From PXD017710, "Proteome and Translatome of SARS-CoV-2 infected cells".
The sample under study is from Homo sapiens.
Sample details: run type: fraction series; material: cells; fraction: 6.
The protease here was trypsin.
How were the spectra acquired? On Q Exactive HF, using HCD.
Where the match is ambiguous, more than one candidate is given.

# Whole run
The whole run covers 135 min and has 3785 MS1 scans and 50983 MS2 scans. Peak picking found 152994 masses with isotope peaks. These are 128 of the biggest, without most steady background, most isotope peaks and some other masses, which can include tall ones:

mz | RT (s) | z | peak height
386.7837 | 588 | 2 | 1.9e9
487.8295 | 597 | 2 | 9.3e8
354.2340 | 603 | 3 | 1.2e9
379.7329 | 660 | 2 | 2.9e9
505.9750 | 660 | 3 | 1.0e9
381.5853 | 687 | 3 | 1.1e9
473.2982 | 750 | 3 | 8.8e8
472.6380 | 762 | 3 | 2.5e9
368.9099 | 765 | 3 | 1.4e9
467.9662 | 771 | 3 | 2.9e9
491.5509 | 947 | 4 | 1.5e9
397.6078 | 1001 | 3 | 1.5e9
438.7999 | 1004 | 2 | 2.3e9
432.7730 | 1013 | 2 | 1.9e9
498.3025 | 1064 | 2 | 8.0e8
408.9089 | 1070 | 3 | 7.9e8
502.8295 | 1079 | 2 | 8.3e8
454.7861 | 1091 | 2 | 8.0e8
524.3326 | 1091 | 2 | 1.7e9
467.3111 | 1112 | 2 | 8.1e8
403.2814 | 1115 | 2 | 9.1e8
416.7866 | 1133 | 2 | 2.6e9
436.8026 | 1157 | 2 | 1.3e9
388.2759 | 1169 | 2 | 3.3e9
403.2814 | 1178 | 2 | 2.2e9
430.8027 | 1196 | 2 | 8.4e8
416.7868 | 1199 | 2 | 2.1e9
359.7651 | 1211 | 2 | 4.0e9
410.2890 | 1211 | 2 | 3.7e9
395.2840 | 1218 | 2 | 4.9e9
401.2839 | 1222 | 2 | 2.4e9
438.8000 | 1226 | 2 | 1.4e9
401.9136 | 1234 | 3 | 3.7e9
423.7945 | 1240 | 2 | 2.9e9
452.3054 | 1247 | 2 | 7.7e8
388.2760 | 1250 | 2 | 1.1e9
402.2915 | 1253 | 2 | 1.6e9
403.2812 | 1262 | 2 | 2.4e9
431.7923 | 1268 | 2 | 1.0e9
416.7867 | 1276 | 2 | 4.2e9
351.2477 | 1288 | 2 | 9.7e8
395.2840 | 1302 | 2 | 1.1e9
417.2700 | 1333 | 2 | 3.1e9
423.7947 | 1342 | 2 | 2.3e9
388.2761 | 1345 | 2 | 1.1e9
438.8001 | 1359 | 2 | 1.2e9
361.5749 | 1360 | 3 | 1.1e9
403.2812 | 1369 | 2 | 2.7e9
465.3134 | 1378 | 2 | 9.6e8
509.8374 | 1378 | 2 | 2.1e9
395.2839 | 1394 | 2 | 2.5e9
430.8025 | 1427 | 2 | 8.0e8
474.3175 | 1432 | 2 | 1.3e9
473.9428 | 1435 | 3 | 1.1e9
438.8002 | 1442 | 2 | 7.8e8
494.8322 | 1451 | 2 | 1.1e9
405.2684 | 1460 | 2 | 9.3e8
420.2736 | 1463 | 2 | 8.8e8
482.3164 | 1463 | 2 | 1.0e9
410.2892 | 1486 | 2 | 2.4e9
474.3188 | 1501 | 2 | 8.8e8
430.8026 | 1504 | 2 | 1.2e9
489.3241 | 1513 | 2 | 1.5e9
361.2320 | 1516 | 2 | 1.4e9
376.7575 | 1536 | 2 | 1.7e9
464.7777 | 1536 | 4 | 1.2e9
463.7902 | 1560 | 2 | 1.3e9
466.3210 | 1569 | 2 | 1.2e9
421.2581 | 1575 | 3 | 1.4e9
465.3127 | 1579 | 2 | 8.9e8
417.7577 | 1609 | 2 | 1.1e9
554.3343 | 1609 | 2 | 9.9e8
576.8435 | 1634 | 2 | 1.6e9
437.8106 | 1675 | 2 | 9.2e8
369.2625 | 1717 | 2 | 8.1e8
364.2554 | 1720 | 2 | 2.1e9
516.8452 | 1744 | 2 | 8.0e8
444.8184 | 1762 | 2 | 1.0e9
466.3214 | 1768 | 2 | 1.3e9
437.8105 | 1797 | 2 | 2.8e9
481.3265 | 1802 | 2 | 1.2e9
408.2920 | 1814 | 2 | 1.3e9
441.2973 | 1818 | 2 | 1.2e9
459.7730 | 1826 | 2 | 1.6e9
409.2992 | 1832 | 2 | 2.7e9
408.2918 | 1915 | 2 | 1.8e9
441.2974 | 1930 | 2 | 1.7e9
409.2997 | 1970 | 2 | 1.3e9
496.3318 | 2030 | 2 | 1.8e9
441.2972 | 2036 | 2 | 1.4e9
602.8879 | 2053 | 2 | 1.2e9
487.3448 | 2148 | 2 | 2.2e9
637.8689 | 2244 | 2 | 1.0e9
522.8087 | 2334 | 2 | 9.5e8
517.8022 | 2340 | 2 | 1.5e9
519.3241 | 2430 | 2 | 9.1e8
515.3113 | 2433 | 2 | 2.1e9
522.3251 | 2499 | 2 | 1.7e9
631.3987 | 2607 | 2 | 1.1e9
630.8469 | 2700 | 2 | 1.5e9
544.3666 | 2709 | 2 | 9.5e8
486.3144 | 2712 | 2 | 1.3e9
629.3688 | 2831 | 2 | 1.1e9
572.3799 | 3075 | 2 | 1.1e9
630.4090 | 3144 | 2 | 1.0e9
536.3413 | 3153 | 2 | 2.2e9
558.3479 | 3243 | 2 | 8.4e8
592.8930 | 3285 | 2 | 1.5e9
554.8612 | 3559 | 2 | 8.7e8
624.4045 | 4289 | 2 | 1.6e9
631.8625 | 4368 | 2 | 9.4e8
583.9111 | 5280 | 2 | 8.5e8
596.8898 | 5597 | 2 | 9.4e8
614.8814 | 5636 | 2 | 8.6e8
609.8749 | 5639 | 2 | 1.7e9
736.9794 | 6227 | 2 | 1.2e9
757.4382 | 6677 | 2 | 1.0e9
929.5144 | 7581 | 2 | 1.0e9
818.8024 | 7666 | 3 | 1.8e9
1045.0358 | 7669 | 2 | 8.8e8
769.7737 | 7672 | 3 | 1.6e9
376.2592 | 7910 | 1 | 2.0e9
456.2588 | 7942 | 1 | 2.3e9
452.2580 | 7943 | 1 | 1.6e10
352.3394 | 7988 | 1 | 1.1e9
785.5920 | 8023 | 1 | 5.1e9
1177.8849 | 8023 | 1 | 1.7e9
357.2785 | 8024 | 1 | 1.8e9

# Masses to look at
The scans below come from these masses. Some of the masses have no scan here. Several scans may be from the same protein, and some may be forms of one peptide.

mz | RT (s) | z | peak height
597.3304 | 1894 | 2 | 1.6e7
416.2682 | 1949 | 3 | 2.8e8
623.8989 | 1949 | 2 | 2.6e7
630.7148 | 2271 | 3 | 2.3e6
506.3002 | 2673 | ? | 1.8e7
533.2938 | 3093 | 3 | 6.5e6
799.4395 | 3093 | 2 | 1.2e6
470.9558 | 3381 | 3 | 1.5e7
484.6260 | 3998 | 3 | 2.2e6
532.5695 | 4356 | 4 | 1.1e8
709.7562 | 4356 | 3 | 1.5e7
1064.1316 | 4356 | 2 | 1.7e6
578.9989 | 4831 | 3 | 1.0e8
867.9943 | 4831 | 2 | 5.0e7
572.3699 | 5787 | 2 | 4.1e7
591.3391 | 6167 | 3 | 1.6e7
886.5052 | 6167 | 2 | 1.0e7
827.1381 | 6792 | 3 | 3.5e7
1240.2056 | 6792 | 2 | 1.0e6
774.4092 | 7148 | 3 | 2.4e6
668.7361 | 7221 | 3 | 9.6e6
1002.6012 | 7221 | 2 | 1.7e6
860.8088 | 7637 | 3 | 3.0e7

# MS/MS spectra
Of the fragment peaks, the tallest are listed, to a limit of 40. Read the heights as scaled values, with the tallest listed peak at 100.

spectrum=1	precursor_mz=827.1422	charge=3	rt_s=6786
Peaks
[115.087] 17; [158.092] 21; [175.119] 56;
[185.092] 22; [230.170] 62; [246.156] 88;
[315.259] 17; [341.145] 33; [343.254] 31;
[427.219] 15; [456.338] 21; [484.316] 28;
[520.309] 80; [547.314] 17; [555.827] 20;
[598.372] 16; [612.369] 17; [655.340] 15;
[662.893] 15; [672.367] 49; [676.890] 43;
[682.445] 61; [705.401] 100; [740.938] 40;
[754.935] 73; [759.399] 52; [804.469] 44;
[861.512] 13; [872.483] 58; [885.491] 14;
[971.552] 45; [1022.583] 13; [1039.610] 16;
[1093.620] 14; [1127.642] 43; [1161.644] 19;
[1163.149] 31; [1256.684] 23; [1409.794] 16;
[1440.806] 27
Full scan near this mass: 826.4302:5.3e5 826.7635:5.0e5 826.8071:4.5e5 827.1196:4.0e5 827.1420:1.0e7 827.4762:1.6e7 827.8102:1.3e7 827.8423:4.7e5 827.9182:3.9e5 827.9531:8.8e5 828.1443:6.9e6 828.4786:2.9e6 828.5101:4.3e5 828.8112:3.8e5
Annotation: 705.401: b11++, 246.156: y2, 520.309: b7++, 754.935: b12++, 230.170: cleaved tag, 682.445: b4-NH3, 872.483: y8, 175.119: y1, 759.399: y7, 672.367: y6, 971.552: y9, 804.469: b13++, 676.890: b10++, 1127.642: y11, 341.145: int. PQD, 343.254: b1, 1440.806: y14, 1256.684: y12, 185.092: int. SP, 456.338: b2, 158.092: y1-NH3, 555.827: b8++, 612.369: b9++, 315.259: a1, 547.314: b8-NH3++, 1409.794: b11, 1039.610: b7, 655.340: y6-NH3, 427.219: int. PSLE, 1093.620: b8-NH3, 1022.583: b7-NH3
Peptide matches:
1) (+229.16)-LLSRPQDALEGVVLSPSLEAR: 99%
From: ATPase family AAA domain-containing protein 3A (ATAD3A, Q9NVI7)

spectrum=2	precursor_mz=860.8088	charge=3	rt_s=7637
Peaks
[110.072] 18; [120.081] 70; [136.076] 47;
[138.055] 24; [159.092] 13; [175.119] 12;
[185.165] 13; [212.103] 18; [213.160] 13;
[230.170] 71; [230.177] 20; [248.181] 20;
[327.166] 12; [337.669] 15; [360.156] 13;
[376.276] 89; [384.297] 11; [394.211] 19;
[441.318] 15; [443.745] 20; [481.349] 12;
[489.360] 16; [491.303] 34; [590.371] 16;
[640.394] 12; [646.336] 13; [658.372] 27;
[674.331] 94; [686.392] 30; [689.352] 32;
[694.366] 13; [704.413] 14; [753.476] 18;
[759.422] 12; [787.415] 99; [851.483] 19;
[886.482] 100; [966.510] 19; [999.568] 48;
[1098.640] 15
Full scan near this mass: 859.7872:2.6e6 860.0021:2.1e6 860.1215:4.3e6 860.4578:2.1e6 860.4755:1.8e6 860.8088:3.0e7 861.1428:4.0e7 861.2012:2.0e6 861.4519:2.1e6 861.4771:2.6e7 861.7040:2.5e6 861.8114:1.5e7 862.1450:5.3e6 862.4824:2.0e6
Annotation: 886.482: b6, 787.415: b5, 674.331: b4, 376.276: y1, 230.170: cleaved tag, 120.081: Imm-F, 999.568: b7, 491.303: y2, 966.510: y6, 851.483: y5, 590.371: y3, 1098.640: b8, 704.413: y4, 185.165: int. IV-CO, 646.336: a4, 213.160: int. IV, 759.422: a5
Peptide matches:
1) (+229.16)-SNNEIVLVLQQFDFNVDK(+229.16): 99%
From: SPATS2-like protein (SPATS2L, Q9NUQ6)

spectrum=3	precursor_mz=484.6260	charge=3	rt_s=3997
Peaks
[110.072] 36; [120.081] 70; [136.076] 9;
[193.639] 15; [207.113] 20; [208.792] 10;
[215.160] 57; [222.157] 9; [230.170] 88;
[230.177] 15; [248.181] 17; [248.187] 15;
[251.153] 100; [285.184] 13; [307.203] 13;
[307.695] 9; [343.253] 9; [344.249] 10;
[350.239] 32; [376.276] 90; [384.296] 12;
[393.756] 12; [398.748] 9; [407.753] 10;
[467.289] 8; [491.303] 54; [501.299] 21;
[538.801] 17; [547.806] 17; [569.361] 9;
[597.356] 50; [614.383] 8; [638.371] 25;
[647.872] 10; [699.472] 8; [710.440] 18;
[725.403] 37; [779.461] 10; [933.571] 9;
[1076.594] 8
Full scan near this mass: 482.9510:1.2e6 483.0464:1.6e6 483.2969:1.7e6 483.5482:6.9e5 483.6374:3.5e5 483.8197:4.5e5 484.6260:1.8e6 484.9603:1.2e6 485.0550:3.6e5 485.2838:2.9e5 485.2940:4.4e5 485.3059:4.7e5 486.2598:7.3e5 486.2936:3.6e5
Annotation: 251.153: b2++, 376.276: y1, 230.170: cleaved tag, 120.081: Imm-F, 491.303: y2, 597.356: b3-NH3, 725.403: y4, 638.371: y3, 501.299: b2, 710.440: b4-NH3, 538.801: b7++, 193.639: b1++, 407.753: b5++, 307.695: b3++, 398.748: b5-H2O++, 614.383: b3, 1076.594: b7
Peptide matches:
1) (+229.16)-RDILSFDK(+229.16): 99%
From: Scaffold attachment factor B2 (SAFB2, Q14151)

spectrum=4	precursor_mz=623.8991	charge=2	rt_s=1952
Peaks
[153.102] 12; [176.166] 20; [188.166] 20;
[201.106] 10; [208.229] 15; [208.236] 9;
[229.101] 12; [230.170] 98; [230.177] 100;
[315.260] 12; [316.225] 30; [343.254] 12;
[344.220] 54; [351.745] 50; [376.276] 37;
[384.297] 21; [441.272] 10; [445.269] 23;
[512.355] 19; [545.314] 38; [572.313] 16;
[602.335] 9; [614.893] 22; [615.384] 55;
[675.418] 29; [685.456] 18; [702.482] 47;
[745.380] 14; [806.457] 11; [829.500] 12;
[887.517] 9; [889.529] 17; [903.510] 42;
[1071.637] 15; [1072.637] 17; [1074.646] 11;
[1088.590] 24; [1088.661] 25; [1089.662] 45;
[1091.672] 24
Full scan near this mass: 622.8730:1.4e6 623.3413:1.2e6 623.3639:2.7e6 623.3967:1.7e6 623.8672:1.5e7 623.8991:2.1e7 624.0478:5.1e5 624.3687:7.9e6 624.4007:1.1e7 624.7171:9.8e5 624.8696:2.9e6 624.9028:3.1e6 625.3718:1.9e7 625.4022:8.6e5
Annotation: 230.170: cleaved tag, 615.384: parent-NH3++, 351.745: y4++, 702.482: y4, 545.314: b3, 376.276: y1, 614.893: parent-H2O++, 685.456: y4-NH3, 343.254: b1, 315.260: a1, 887.517: y6-NH3, 602.335: b4
Peptide matches:
1) (+229.16)-LSDGIRK(+229.16): 85%
From: Transaldolase (TALDO1, P37837)

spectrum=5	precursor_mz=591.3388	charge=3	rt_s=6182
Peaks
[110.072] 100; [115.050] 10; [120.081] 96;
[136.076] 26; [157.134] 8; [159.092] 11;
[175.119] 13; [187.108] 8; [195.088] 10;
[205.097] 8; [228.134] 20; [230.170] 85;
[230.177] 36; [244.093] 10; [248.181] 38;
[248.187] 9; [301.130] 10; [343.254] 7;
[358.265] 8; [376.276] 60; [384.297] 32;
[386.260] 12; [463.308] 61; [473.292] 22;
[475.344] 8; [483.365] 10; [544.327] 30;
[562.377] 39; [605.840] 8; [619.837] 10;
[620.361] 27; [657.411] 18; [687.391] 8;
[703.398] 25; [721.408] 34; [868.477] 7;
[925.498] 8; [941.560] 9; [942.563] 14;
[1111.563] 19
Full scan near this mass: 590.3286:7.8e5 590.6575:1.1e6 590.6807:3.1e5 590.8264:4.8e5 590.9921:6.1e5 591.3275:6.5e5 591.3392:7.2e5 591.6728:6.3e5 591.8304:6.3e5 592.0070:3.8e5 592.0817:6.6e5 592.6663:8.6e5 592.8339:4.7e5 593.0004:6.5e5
Annotation: 120.081: Imm-F, 230.170: cleaved tag, 463.308: y2, 376.276: y1, 562.377: y3, 721.408: b5, 620.361: b4, 703.398: b5-H2O, 473.292: b3, 1111.563: b9, 386.260: b2, 244.093: int. GAD, 925.498: b7, 358.265: a2, 205.097: int. FG, 187.108: int. VS, 868.477: b6
Peptide matches:
1) (+229.16)-GVSFTFGADVVSK(+229.16): 99%
From: Serine/threonine-protein phosphatase PP1-beta catalytic subunit (PPP1CB, P62140)

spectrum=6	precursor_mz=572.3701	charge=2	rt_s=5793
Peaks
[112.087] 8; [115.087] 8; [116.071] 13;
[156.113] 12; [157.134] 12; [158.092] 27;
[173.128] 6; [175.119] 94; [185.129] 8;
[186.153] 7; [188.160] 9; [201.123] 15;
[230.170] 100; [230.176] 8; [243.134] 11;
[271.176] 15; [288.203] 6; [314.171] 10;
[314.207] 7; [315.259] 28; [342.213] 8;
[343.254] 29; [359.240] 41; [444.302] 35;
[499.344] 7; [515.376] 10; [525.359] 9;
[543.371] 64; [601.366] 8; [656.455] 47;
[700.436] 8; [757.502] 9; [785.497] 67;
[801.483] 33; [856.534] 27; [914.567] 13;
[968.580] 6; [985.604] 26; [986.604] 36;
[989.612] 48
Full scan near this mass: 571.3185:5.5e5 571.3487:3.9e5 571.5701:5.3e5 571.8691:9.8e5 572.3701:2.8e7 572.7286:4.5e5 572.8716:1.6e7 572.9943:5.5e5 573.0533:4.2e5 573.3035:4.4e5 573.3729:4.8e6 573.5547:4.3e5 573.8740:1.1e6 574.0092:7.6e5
Annotation: 230.170: cleaved tag, 175.119: y1, 785.497: b5, 543.371: b3, 656.455: b4, 359.240: y3, 444.302: b2, 801.483: y7, 343.254: b1, 315.259: a1, 158.092: y1-NH3, 856.534: b6, 271.176: y2-NH3, 201.123: int. TV, 157.134: int. AL-CO, 243.134: int. LE, 314.171: int. LEA, 515.376: a3, 757.502: a5, 525.359: b3-H2O, 601.366: y5, 112.087: Imm-R-NH3, 185.129: int. AL, 342.213: y3-NH3, 700.436: y6, 314.207: int. TVL, 173.128: int. TV-CO, 288.203: y2
Peptide matches:
1) (+229.16)-ITVLEALR: 99%
From: ATPase family AAA domain-containing protein 3A (ATAD3A, Q9NVI7) (or a close relative)

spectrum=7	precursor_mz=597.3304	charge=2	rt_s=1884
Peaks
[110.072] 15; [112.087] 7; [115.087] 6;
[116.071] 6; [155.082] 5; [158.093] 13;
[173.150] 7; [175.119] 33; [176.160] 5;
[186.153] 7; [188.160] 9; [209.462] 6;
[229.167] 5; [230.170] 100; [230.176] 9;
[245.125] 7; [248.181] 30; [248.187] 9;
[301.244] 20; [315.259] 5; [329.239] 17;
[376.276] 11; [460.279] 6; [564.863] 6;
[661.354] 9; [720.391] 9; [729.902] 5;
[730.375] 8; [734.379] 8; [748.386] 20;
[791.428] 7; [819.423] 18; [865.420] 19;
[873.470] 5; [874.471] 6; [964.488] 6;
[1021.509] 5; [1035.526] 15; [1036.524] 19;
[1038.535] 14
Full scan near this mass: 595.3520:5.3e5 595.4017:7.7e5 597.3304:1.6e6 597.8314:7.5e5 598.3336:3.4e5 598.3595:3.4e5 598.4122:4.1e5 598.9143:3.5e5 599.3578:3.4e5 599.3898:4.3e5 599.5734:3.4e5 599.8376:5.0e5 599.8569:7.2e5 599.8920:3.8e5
Annotation: 230.170: cleaved tag, 175.119: y1, 748.386: b6, 301.244: a1, 865.420: y9, 819.423: b7, 329.239: b1, 158.093: y1-NH3, 661.354: b5, 720.391: a6, 730.375: b6-H2O, 734.379: y8, 112.087: Imm-R-NH3, 245.125: y2-NH3, 791.428: a7, 460.279: b2
Peptide matches:
1) (+229.16)-VMGSGSALSR: 99%
From: Sedoheptulokinase (SHPK, Q9UHJ6)

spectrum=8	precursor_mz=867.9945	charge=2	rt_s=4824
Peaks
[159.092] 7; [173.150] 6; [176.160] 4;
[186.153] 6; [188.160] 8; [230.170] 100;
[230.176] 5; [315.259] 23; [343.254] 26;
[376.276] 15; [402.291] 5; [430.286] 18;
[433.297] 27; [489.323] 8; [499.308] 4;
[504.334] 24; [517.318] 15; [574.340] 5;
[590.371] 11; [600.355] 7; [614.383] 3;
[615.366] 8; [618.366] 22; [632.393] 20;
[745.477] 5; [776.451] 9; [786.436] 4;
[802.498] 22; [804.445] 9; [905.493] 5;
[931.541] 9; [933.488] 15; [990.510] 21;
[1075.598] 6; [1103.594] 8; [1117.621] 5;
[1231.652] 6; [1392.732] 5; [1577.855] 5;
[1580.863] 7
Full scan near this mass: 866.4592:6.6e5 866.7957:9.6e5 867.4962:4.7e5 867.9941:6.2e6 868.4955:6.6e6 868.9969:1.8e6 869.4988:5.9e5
Annotation: 230.170: cleaved tag, 433.297: y2, 343.254: b1, 504.334: y3, 315.259: a1, 618.366: b4, 802.498: y6, 990.510: b7, 632.393: y4, 430.286: b2, 933.488: b6, 376.276: y1, 517.318: b3, 590.371: a4, 776.451: a5, 931.541: y7, 804.445: b5, 615.366: y4-NH3, 489.323: a3, 1103.594: b8, 600.355: b4-H2O, 159.092: Imm-W, 1231.652: b9, 1075.598: a8, 1117.621: y8, 745.477: y5, 402.291: a2, 905.493: a6, 1392.732: y11, 499.308: b3-H2O, 786.436: b5-H2O, 614.383: y4-H2O
Peptide matches:
1) (+229.16)-LSSTWEGIQAGK(+229.16): 99%
From: Transaldolase (TALDO1, P37837)

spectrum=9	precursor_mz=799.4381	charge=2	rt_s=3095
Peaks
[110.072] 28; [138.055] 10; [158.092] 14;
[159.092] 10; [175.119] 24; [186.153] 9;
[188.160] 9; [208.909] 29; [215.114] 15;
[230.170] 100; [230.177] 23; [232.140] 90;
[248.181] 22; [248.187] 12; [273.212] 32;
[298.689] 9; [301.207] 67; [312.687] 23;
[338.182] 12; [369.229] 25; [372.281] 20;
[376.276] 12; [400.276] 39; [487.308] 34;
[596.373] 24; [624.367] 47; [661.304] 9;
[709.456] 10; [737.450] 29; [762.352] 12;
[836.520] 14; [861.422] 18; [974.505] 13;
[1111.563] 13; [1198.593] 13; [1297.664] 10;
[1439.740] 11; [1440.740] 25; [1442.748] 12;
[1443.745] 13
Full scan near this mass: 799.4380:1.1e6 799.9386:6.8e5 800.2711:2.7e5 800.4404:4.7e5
Annotation: 230.170: cleaved tag, 232.140: y2, 301.207: b1, 624.367: b4, 400.276: b2, 487.308: b3, 273.212: a1, 737.450: b5, 110.072: Imm-H, 175.119: y1, 596.373: a4, 372.281: a2, 861.422: y7, 215.114: y2-NH3, 158.092: y1-NH3, 836.520: b6, 1198.593: y10, 1111.563: y9, 974.505: y8, 338.182: int. SHL, 762.352: y6, 1297.664: y11, 159.092: Imm-W, 709.456: a5, 661.304: y5
Peptide matches:
1) (+229.16)-AVSHLVTWQDGR: 99%
From: Sedoheptulokinase (SHPK, Q9UHJ6)

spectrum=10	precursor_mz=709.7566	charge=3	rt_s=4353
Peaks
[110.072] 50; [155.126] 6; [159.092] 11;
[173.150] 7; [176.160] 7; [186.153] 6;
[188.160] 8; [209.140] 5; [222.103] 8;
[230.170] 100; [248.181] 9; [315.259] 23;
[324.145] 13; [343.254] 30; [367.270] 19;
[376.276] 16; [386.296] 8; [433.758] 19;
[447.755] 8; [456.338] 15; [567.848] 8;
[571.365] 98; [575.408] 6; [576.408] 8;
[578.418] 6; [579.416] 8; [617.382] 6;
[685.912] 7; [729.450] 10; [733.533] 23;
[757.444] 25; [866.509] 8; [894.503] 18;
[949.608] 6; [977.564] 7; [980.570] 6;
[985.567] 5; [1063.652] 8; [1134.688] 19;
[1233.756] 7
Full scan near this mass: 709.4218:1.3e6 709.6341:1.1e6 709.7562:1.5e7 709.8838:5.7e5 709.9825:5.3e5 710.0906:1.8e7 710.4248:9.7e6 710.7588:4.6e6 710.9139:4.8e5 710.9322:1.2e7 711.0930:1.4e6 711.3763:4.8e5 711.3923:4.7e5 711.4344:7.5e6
Annotation: 230.170: cleaved tag, 571.365: b3, 110.072: Imm-H, 343.254: b1, 757.444: b4, 315.259: a1, 733.533: y2, 1134.688: y6, 367.270: y2++, 894.503: b5, 376.276: y1, 456.338: b2, 324.145: int. WH, 159.092: Imm-W, 729.450: a4, 1063.652: y5, 567.848: y6++, 866.509: a5, 447.755: b5++, 685.912: y8++, 1233.756: y7, 949.608: y4, 617.382: y7++
Peptide matches:
1) (+229.16)-ILDWHVANTDK(+229.16)K(+229.16): 99%
From: Transaldolase (TALDO1, P37837)

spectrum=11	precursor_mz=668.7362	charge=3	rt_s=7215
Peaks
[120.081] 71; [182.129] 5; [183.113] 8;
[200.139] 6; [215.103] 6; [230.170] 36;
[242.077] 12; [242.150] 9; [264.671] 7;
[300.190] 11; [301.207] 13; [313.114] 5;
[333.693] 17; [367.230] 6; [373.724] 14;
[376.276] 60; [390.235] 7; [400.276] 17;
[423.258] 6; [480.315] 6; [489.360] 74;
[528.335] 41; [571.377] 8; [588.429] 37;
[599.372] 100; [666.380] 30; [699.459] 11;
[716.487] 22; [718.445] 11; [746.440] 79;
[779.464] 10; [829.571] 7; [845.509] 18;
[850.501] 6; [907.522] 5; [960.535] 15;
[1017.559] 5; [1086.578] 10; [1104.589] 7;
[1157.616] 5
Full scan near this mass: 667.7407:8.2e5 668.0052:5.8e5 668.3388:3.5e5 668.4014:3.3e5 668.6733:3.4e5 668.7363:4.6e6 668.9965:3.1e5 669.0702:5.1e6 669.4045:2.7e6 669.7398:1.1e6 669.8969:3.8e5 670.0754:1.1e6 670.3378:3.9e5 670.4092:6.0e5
Annotation: 599.372: b4, 746.440: b5, 489.360: y2, 120.081: Imm-F, 376.276: y1, 528.335: b3, 588.429: y3, 230.170: cleaved tag, 716.487: y4, 845.509: b6, 400.276: b2, 960.535: b7, 301.207: b1, 718.445: a5, 699.459: y4-NH3, 1086.578: b9-H2O, 242.150: int. IQ, 571.377: a4, 1104.589: b9, 829.571: y5, 215.103: int. VD, 1157.616: b10-H2O, 1017.559: b8
Peptide matches:
1) (+229.16)-AVQAFVDGSAIQVLK(+229.16): 99%
From: SPATS2-like protein (SPATS2L, Q9NUQ6)

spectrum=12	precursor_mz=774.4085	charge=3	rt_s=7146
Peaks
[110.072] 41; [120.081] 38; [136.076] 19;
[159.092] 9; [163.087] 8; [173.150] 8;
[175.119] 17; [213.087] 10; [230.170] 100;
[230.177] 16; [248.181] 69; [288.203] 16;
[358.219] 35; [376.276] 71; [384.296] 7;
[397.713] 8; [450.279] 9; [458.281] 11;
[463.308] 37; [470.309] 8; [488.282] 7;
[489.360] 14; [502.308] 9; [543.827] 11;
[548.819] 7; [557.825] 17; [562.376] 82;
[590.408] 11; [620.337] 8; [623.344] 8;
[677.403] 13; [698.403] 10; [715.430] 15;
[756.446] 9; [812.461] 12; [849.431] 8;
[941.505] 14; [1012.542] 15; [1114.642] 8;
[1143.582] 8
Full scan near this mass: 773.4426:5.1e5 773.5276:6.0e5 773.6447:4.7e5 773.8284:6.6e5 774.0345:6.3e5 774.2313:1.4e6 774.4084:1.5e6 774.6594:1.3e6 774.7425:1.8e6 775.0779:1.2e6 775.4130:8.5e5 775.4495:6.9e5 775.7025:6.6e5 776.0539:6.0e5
Annotation: 230.170: cleaved tag, 358.219: b4++, 557.825: b8++, 175.119: y1, 288.203: y2, 1012.542: y9-CH4SO, 715.430: b4, 941.505: y8-CH4SO, 812.461: y7-CH4SO, 698.403: b4-NH3, 450.279: b6++, 623.344: b9++, 1114.642: b8, 1143.582: y10-CH4SO, 548.819: b8-H2O++, 488.282: y4
Peptide matches:
1) (+229.16)-RLTDLASQMAEM(+15.99)QLAELR: 85%
2) (+229.16)-RLTDLASQM(+15.99)AEMQLAELR: 5%
The doubt is over which residue is modified.
From: SPATS2-like protein (SPATS2L, Q9NUQ6)

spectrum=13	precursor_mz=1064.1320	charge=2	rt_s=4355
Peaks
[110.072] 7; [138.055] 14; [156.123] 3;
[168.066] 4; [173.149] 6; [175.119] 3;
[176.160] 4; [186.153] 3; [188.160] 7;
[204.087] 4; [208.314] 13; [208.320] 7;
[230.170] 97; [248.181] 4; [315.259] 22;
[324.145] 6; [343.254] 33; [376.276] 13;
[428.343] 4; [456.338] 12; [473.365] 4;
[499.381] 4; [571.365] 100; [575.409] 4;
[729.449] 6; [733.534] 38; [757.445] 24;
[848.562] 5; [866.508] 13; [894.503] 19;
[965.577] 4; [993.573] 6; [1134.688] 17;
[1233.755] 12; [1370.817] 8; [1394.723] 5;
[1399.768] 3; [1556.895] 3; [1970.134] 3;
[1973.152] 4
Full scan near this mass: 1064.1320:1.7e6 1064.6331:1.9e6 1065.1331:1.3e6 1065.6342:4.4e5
The same neutral mass as scan 10, at another charge and at about the same time. Shared peaks include scan 10's b2, b3, b4, b5, y1, y2, y6 and y7.
Annotation: 571.365: b3, 230.170: cleaved tag, 733.534: y2, 343.254: b1, 757.445: b4, 315.259: a1, 894.503: b5, 1134.688: y6, 866.508: a5, 376.276: y1, 1233.755: y7, 456.338: b2, 1370.817: y8, 110.072: Imm-H, 729.449: a4, 993.573: b6, 324.145: int. WH, 848.562: y3, 1394.723: b10, 428.343: a2, 965.577: a6, 1556.895: y9
Peptide matches:
1) (+229.16)-ILDWHVANTDK(+229.16)K(+229.16): 99%
From: Transaldolase (TALDO1, P37837)

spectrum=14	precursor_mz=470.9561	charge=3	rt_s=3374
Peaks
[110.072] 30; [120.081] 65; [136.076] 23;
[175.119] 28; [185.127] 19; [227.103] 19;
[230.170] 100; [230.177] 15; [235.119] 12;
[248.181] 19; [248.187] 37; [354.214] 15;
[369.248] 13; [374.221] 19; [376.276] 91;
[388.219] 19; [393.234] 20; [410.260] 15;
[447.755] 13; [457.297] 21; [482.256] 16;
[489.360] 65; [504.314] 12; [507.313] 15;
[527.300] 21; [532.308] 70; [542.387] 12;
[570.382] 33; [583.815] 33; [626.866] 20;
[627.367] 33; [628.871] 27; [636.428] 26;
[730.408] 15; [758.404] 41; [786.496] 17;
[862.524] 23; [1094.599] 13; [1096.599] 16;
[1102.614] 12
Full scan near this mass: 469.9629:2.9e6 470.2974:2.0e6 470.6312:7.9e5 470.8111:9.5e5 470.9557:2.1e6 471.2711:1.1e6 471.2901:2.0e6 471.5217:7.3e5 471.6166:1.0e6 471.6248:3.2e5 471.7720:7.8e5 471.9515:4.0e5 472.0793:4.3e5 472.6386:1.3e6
Annotation: 230.170: cleaved tag, 376.276: y1, 532.308: b2-NH3, 489.360: y2, 120.081: Imm-F, 758.404: b4-NH3, 636.428: y3, 862.524: y5, 136.076: Imm-Y, 393.234: b1, 388.219: b4++
Peptide matches:
1) (+229.16)-YRPEFLK(+229.16): 99%
From: Sedoheptulokinase (SHPK, Q9UHJ6)

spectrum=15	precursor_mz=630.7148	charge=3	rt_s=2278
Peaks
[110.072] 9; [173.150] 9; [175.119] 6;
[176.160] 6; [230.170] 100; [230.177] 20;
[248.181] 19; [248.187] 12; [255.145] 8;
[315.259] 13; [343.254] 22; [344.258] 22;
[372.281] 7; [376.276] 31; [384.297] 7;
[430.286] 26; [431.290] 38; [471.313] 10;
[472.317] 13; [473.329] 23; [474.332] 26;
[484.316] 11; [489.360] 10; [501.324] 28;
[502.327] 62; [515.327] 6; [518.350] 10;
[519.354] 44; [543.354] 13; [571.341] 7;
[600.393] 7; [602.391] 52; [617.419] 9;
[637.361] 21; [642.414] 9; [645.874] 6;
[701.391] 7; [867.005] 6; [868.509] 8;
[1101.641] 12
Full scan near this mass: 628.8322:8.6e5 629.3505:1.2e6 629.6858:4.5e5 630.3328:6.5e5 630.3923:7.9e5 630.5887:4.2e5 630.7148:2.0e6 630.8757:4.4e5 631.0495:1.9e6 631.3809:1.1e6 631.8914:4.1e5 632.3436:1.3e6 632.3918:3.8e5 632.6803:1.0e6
Annotation: 230.170: cleaved tag, 376.276: y1, 637.361: b8++, 489.360: y2, 617.419: y3, 701.391: b9++, 600.393: y3-NH3, 571.341: b7-NH3++, 515.327: b6++
Peptide matches:
1) (+229.16)-K(+229.16)LGGSQEDQIK(+229.16): 90%
From: Transaldolase (TALDO1, P37837)

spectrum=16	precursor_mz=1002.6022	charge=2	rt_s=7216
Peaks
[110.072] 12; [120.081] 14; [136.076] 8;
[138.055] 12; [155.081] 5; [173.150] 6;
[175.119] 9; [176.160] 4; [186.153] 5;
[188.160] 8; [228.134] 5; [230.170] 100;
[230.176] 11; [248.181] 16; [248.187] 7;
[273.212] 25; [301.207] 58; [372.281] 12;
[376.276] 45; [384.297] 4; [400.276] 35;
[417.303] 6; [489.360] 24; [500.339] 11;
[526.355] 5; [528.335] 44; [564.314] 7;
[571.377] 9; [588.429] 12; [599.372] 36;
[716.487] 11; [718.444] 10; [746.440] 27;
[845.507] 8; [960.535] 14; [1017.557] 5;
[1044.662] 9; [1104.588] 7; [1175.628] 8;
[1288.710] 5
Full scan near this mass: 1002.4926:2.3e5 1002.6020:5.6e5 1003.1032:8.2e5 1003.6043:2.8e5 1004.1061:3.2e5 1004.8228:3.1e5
Same neutral mass as scan 11, in a different charge state and at about the same time. The peaks in common include that scan's b6, b7, b8, b9, y1, y2, y3 and y4.
Annotation: 230.170: cleaved tag, 301.207: b1, 376.276: y1, 528.335: b3, 599.372: b4, 400.276: b2, 746.440: b5, 273.212: a1, 489.360: y2, 120.081: Imm-F, 960.535: b7, 372.281: a2, 588.429: y3, 716.487: y4, 500.339: a3, 718.444: a5, 571.377: a4, 1044.662: y8, 845.507: b6, 1175.628: b10, 1104.588: b9, 228.134: int. VQ, 1017.557: b8, 1288.710: b11
Peptide matches:
1) (+229.16)-AVQAFVDGSAIQVLK(+229.16): 99%
From: SPATS2-like protein (SPATS2L, Q9NUQ6)

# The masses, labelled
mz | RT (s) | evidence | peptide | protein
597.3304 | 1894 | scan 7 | (+229.16)-VMGSGSALSR | SHPK
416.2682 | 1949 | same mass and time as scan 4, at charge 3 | (+229.16)-LSDGIRK(+229.16) | TALDO1
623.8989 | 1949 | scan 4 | (+229.16)-LSDGIRK(+229.16) | TALDO1
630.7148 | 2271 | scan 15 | (+229.16)-K(+229.16)LGGSQEDQIK(+229.16) | TALDO1
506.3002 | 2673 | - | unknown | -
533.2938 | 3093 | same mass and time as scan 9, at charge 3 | (+229.16)-AVSHLVTWQDGR | SHPK
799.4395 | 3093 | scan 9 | (+229.16)-AVSHLVTWQDGR | SHPK
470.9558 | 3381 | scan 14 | (+229.16)-YRPEFLK(+229.16) | SHPK
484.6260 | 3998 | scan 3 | (+229.16)-RDILSFDK(+229.16) | SAFB2
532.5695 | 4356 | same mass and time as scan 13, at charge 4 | (+229.16)-ILDWHVANTDK(+229.16)K(+229.16) | TALDO1
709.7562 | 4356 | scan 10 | (+229.16)-ILDWHVANTDK(+229.16)K(+229.16) | TALDO1
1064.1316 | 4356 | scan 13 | (+229.16)-ILDWHVANTDK(+229.16)K(+229.16) | TALDO1
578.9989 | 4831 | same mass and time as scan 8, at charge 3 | (+229.16)-LSSTWEGIQAGK(+229.16) | TALDO1
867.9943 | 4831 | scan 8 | (+229.16)-LSSTWEGIQAGK(+229.16) | TALDO1
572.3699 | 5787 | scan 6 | (+229.16)-ITVLEALR | ATAD3A (or a close relative)
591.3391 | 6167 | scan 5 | (+229.16)-GVSFTFGADVVSK(+229.16) | PPP1CB
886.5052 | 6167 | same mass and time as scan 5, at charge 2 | (+229.16)-GVSFTFGADVVSK(+229.16) | PPP1CB
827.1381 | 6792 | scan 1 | (+229.16)-LLSRPQDALEGVVLSPSLEAR | ATAD3A
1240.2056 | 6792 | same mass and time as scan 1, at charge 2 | (+229.16)-LLSRPQDALEGVVLSPSLEAR | ATAD3A
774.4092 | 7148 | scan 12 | (+229.16)-RLTDLASQMAEM(+15.99)QLAELR (site uncertain) | SPATS2L
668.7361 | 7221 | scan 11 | (+229.16)-AVQAFVDGSAIQVLK(+229.16) | SPATS2L
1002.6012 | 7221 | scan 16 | (+229.16)-AVQAFVDGSAIQVLK(+229.16) | SPATS2L
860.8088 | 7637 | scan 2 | (+229.16)-SNNEIVLVLQQFDFNVDK(+229.16) | SPATS2L

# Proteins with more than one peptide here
- Scans 1 and 6: 2 peptides of ATPase family AAA domain-containing protein 3A (ATAD3A, Q9NVI7). These scans cover residues 291-298 and 307-327 of its 586 residues. 1 of the peptides could also come from a close relative.
- Scans 2, 11, 12 and 16: 3 peptides of SPATS2-like protein (SPATS2L, Q9NUQ6). These scans cover residues 25-57 and 298-315 of its 558 residues.
- Scans 4, 8, 10, 13 and 15: 4 peptides of Transaldolase (TALDO1, P37837). These scans cover residues 71-81, 143-154, 193-204 and 308-314 of its 337 residues.
- Scans 7, 9 and 14: 3 peptides of Sedoheptulokinase (SHPK, Q9UHJ6). These scans cover residues 120-131, 164-170 and 427-436 of its 478 residues.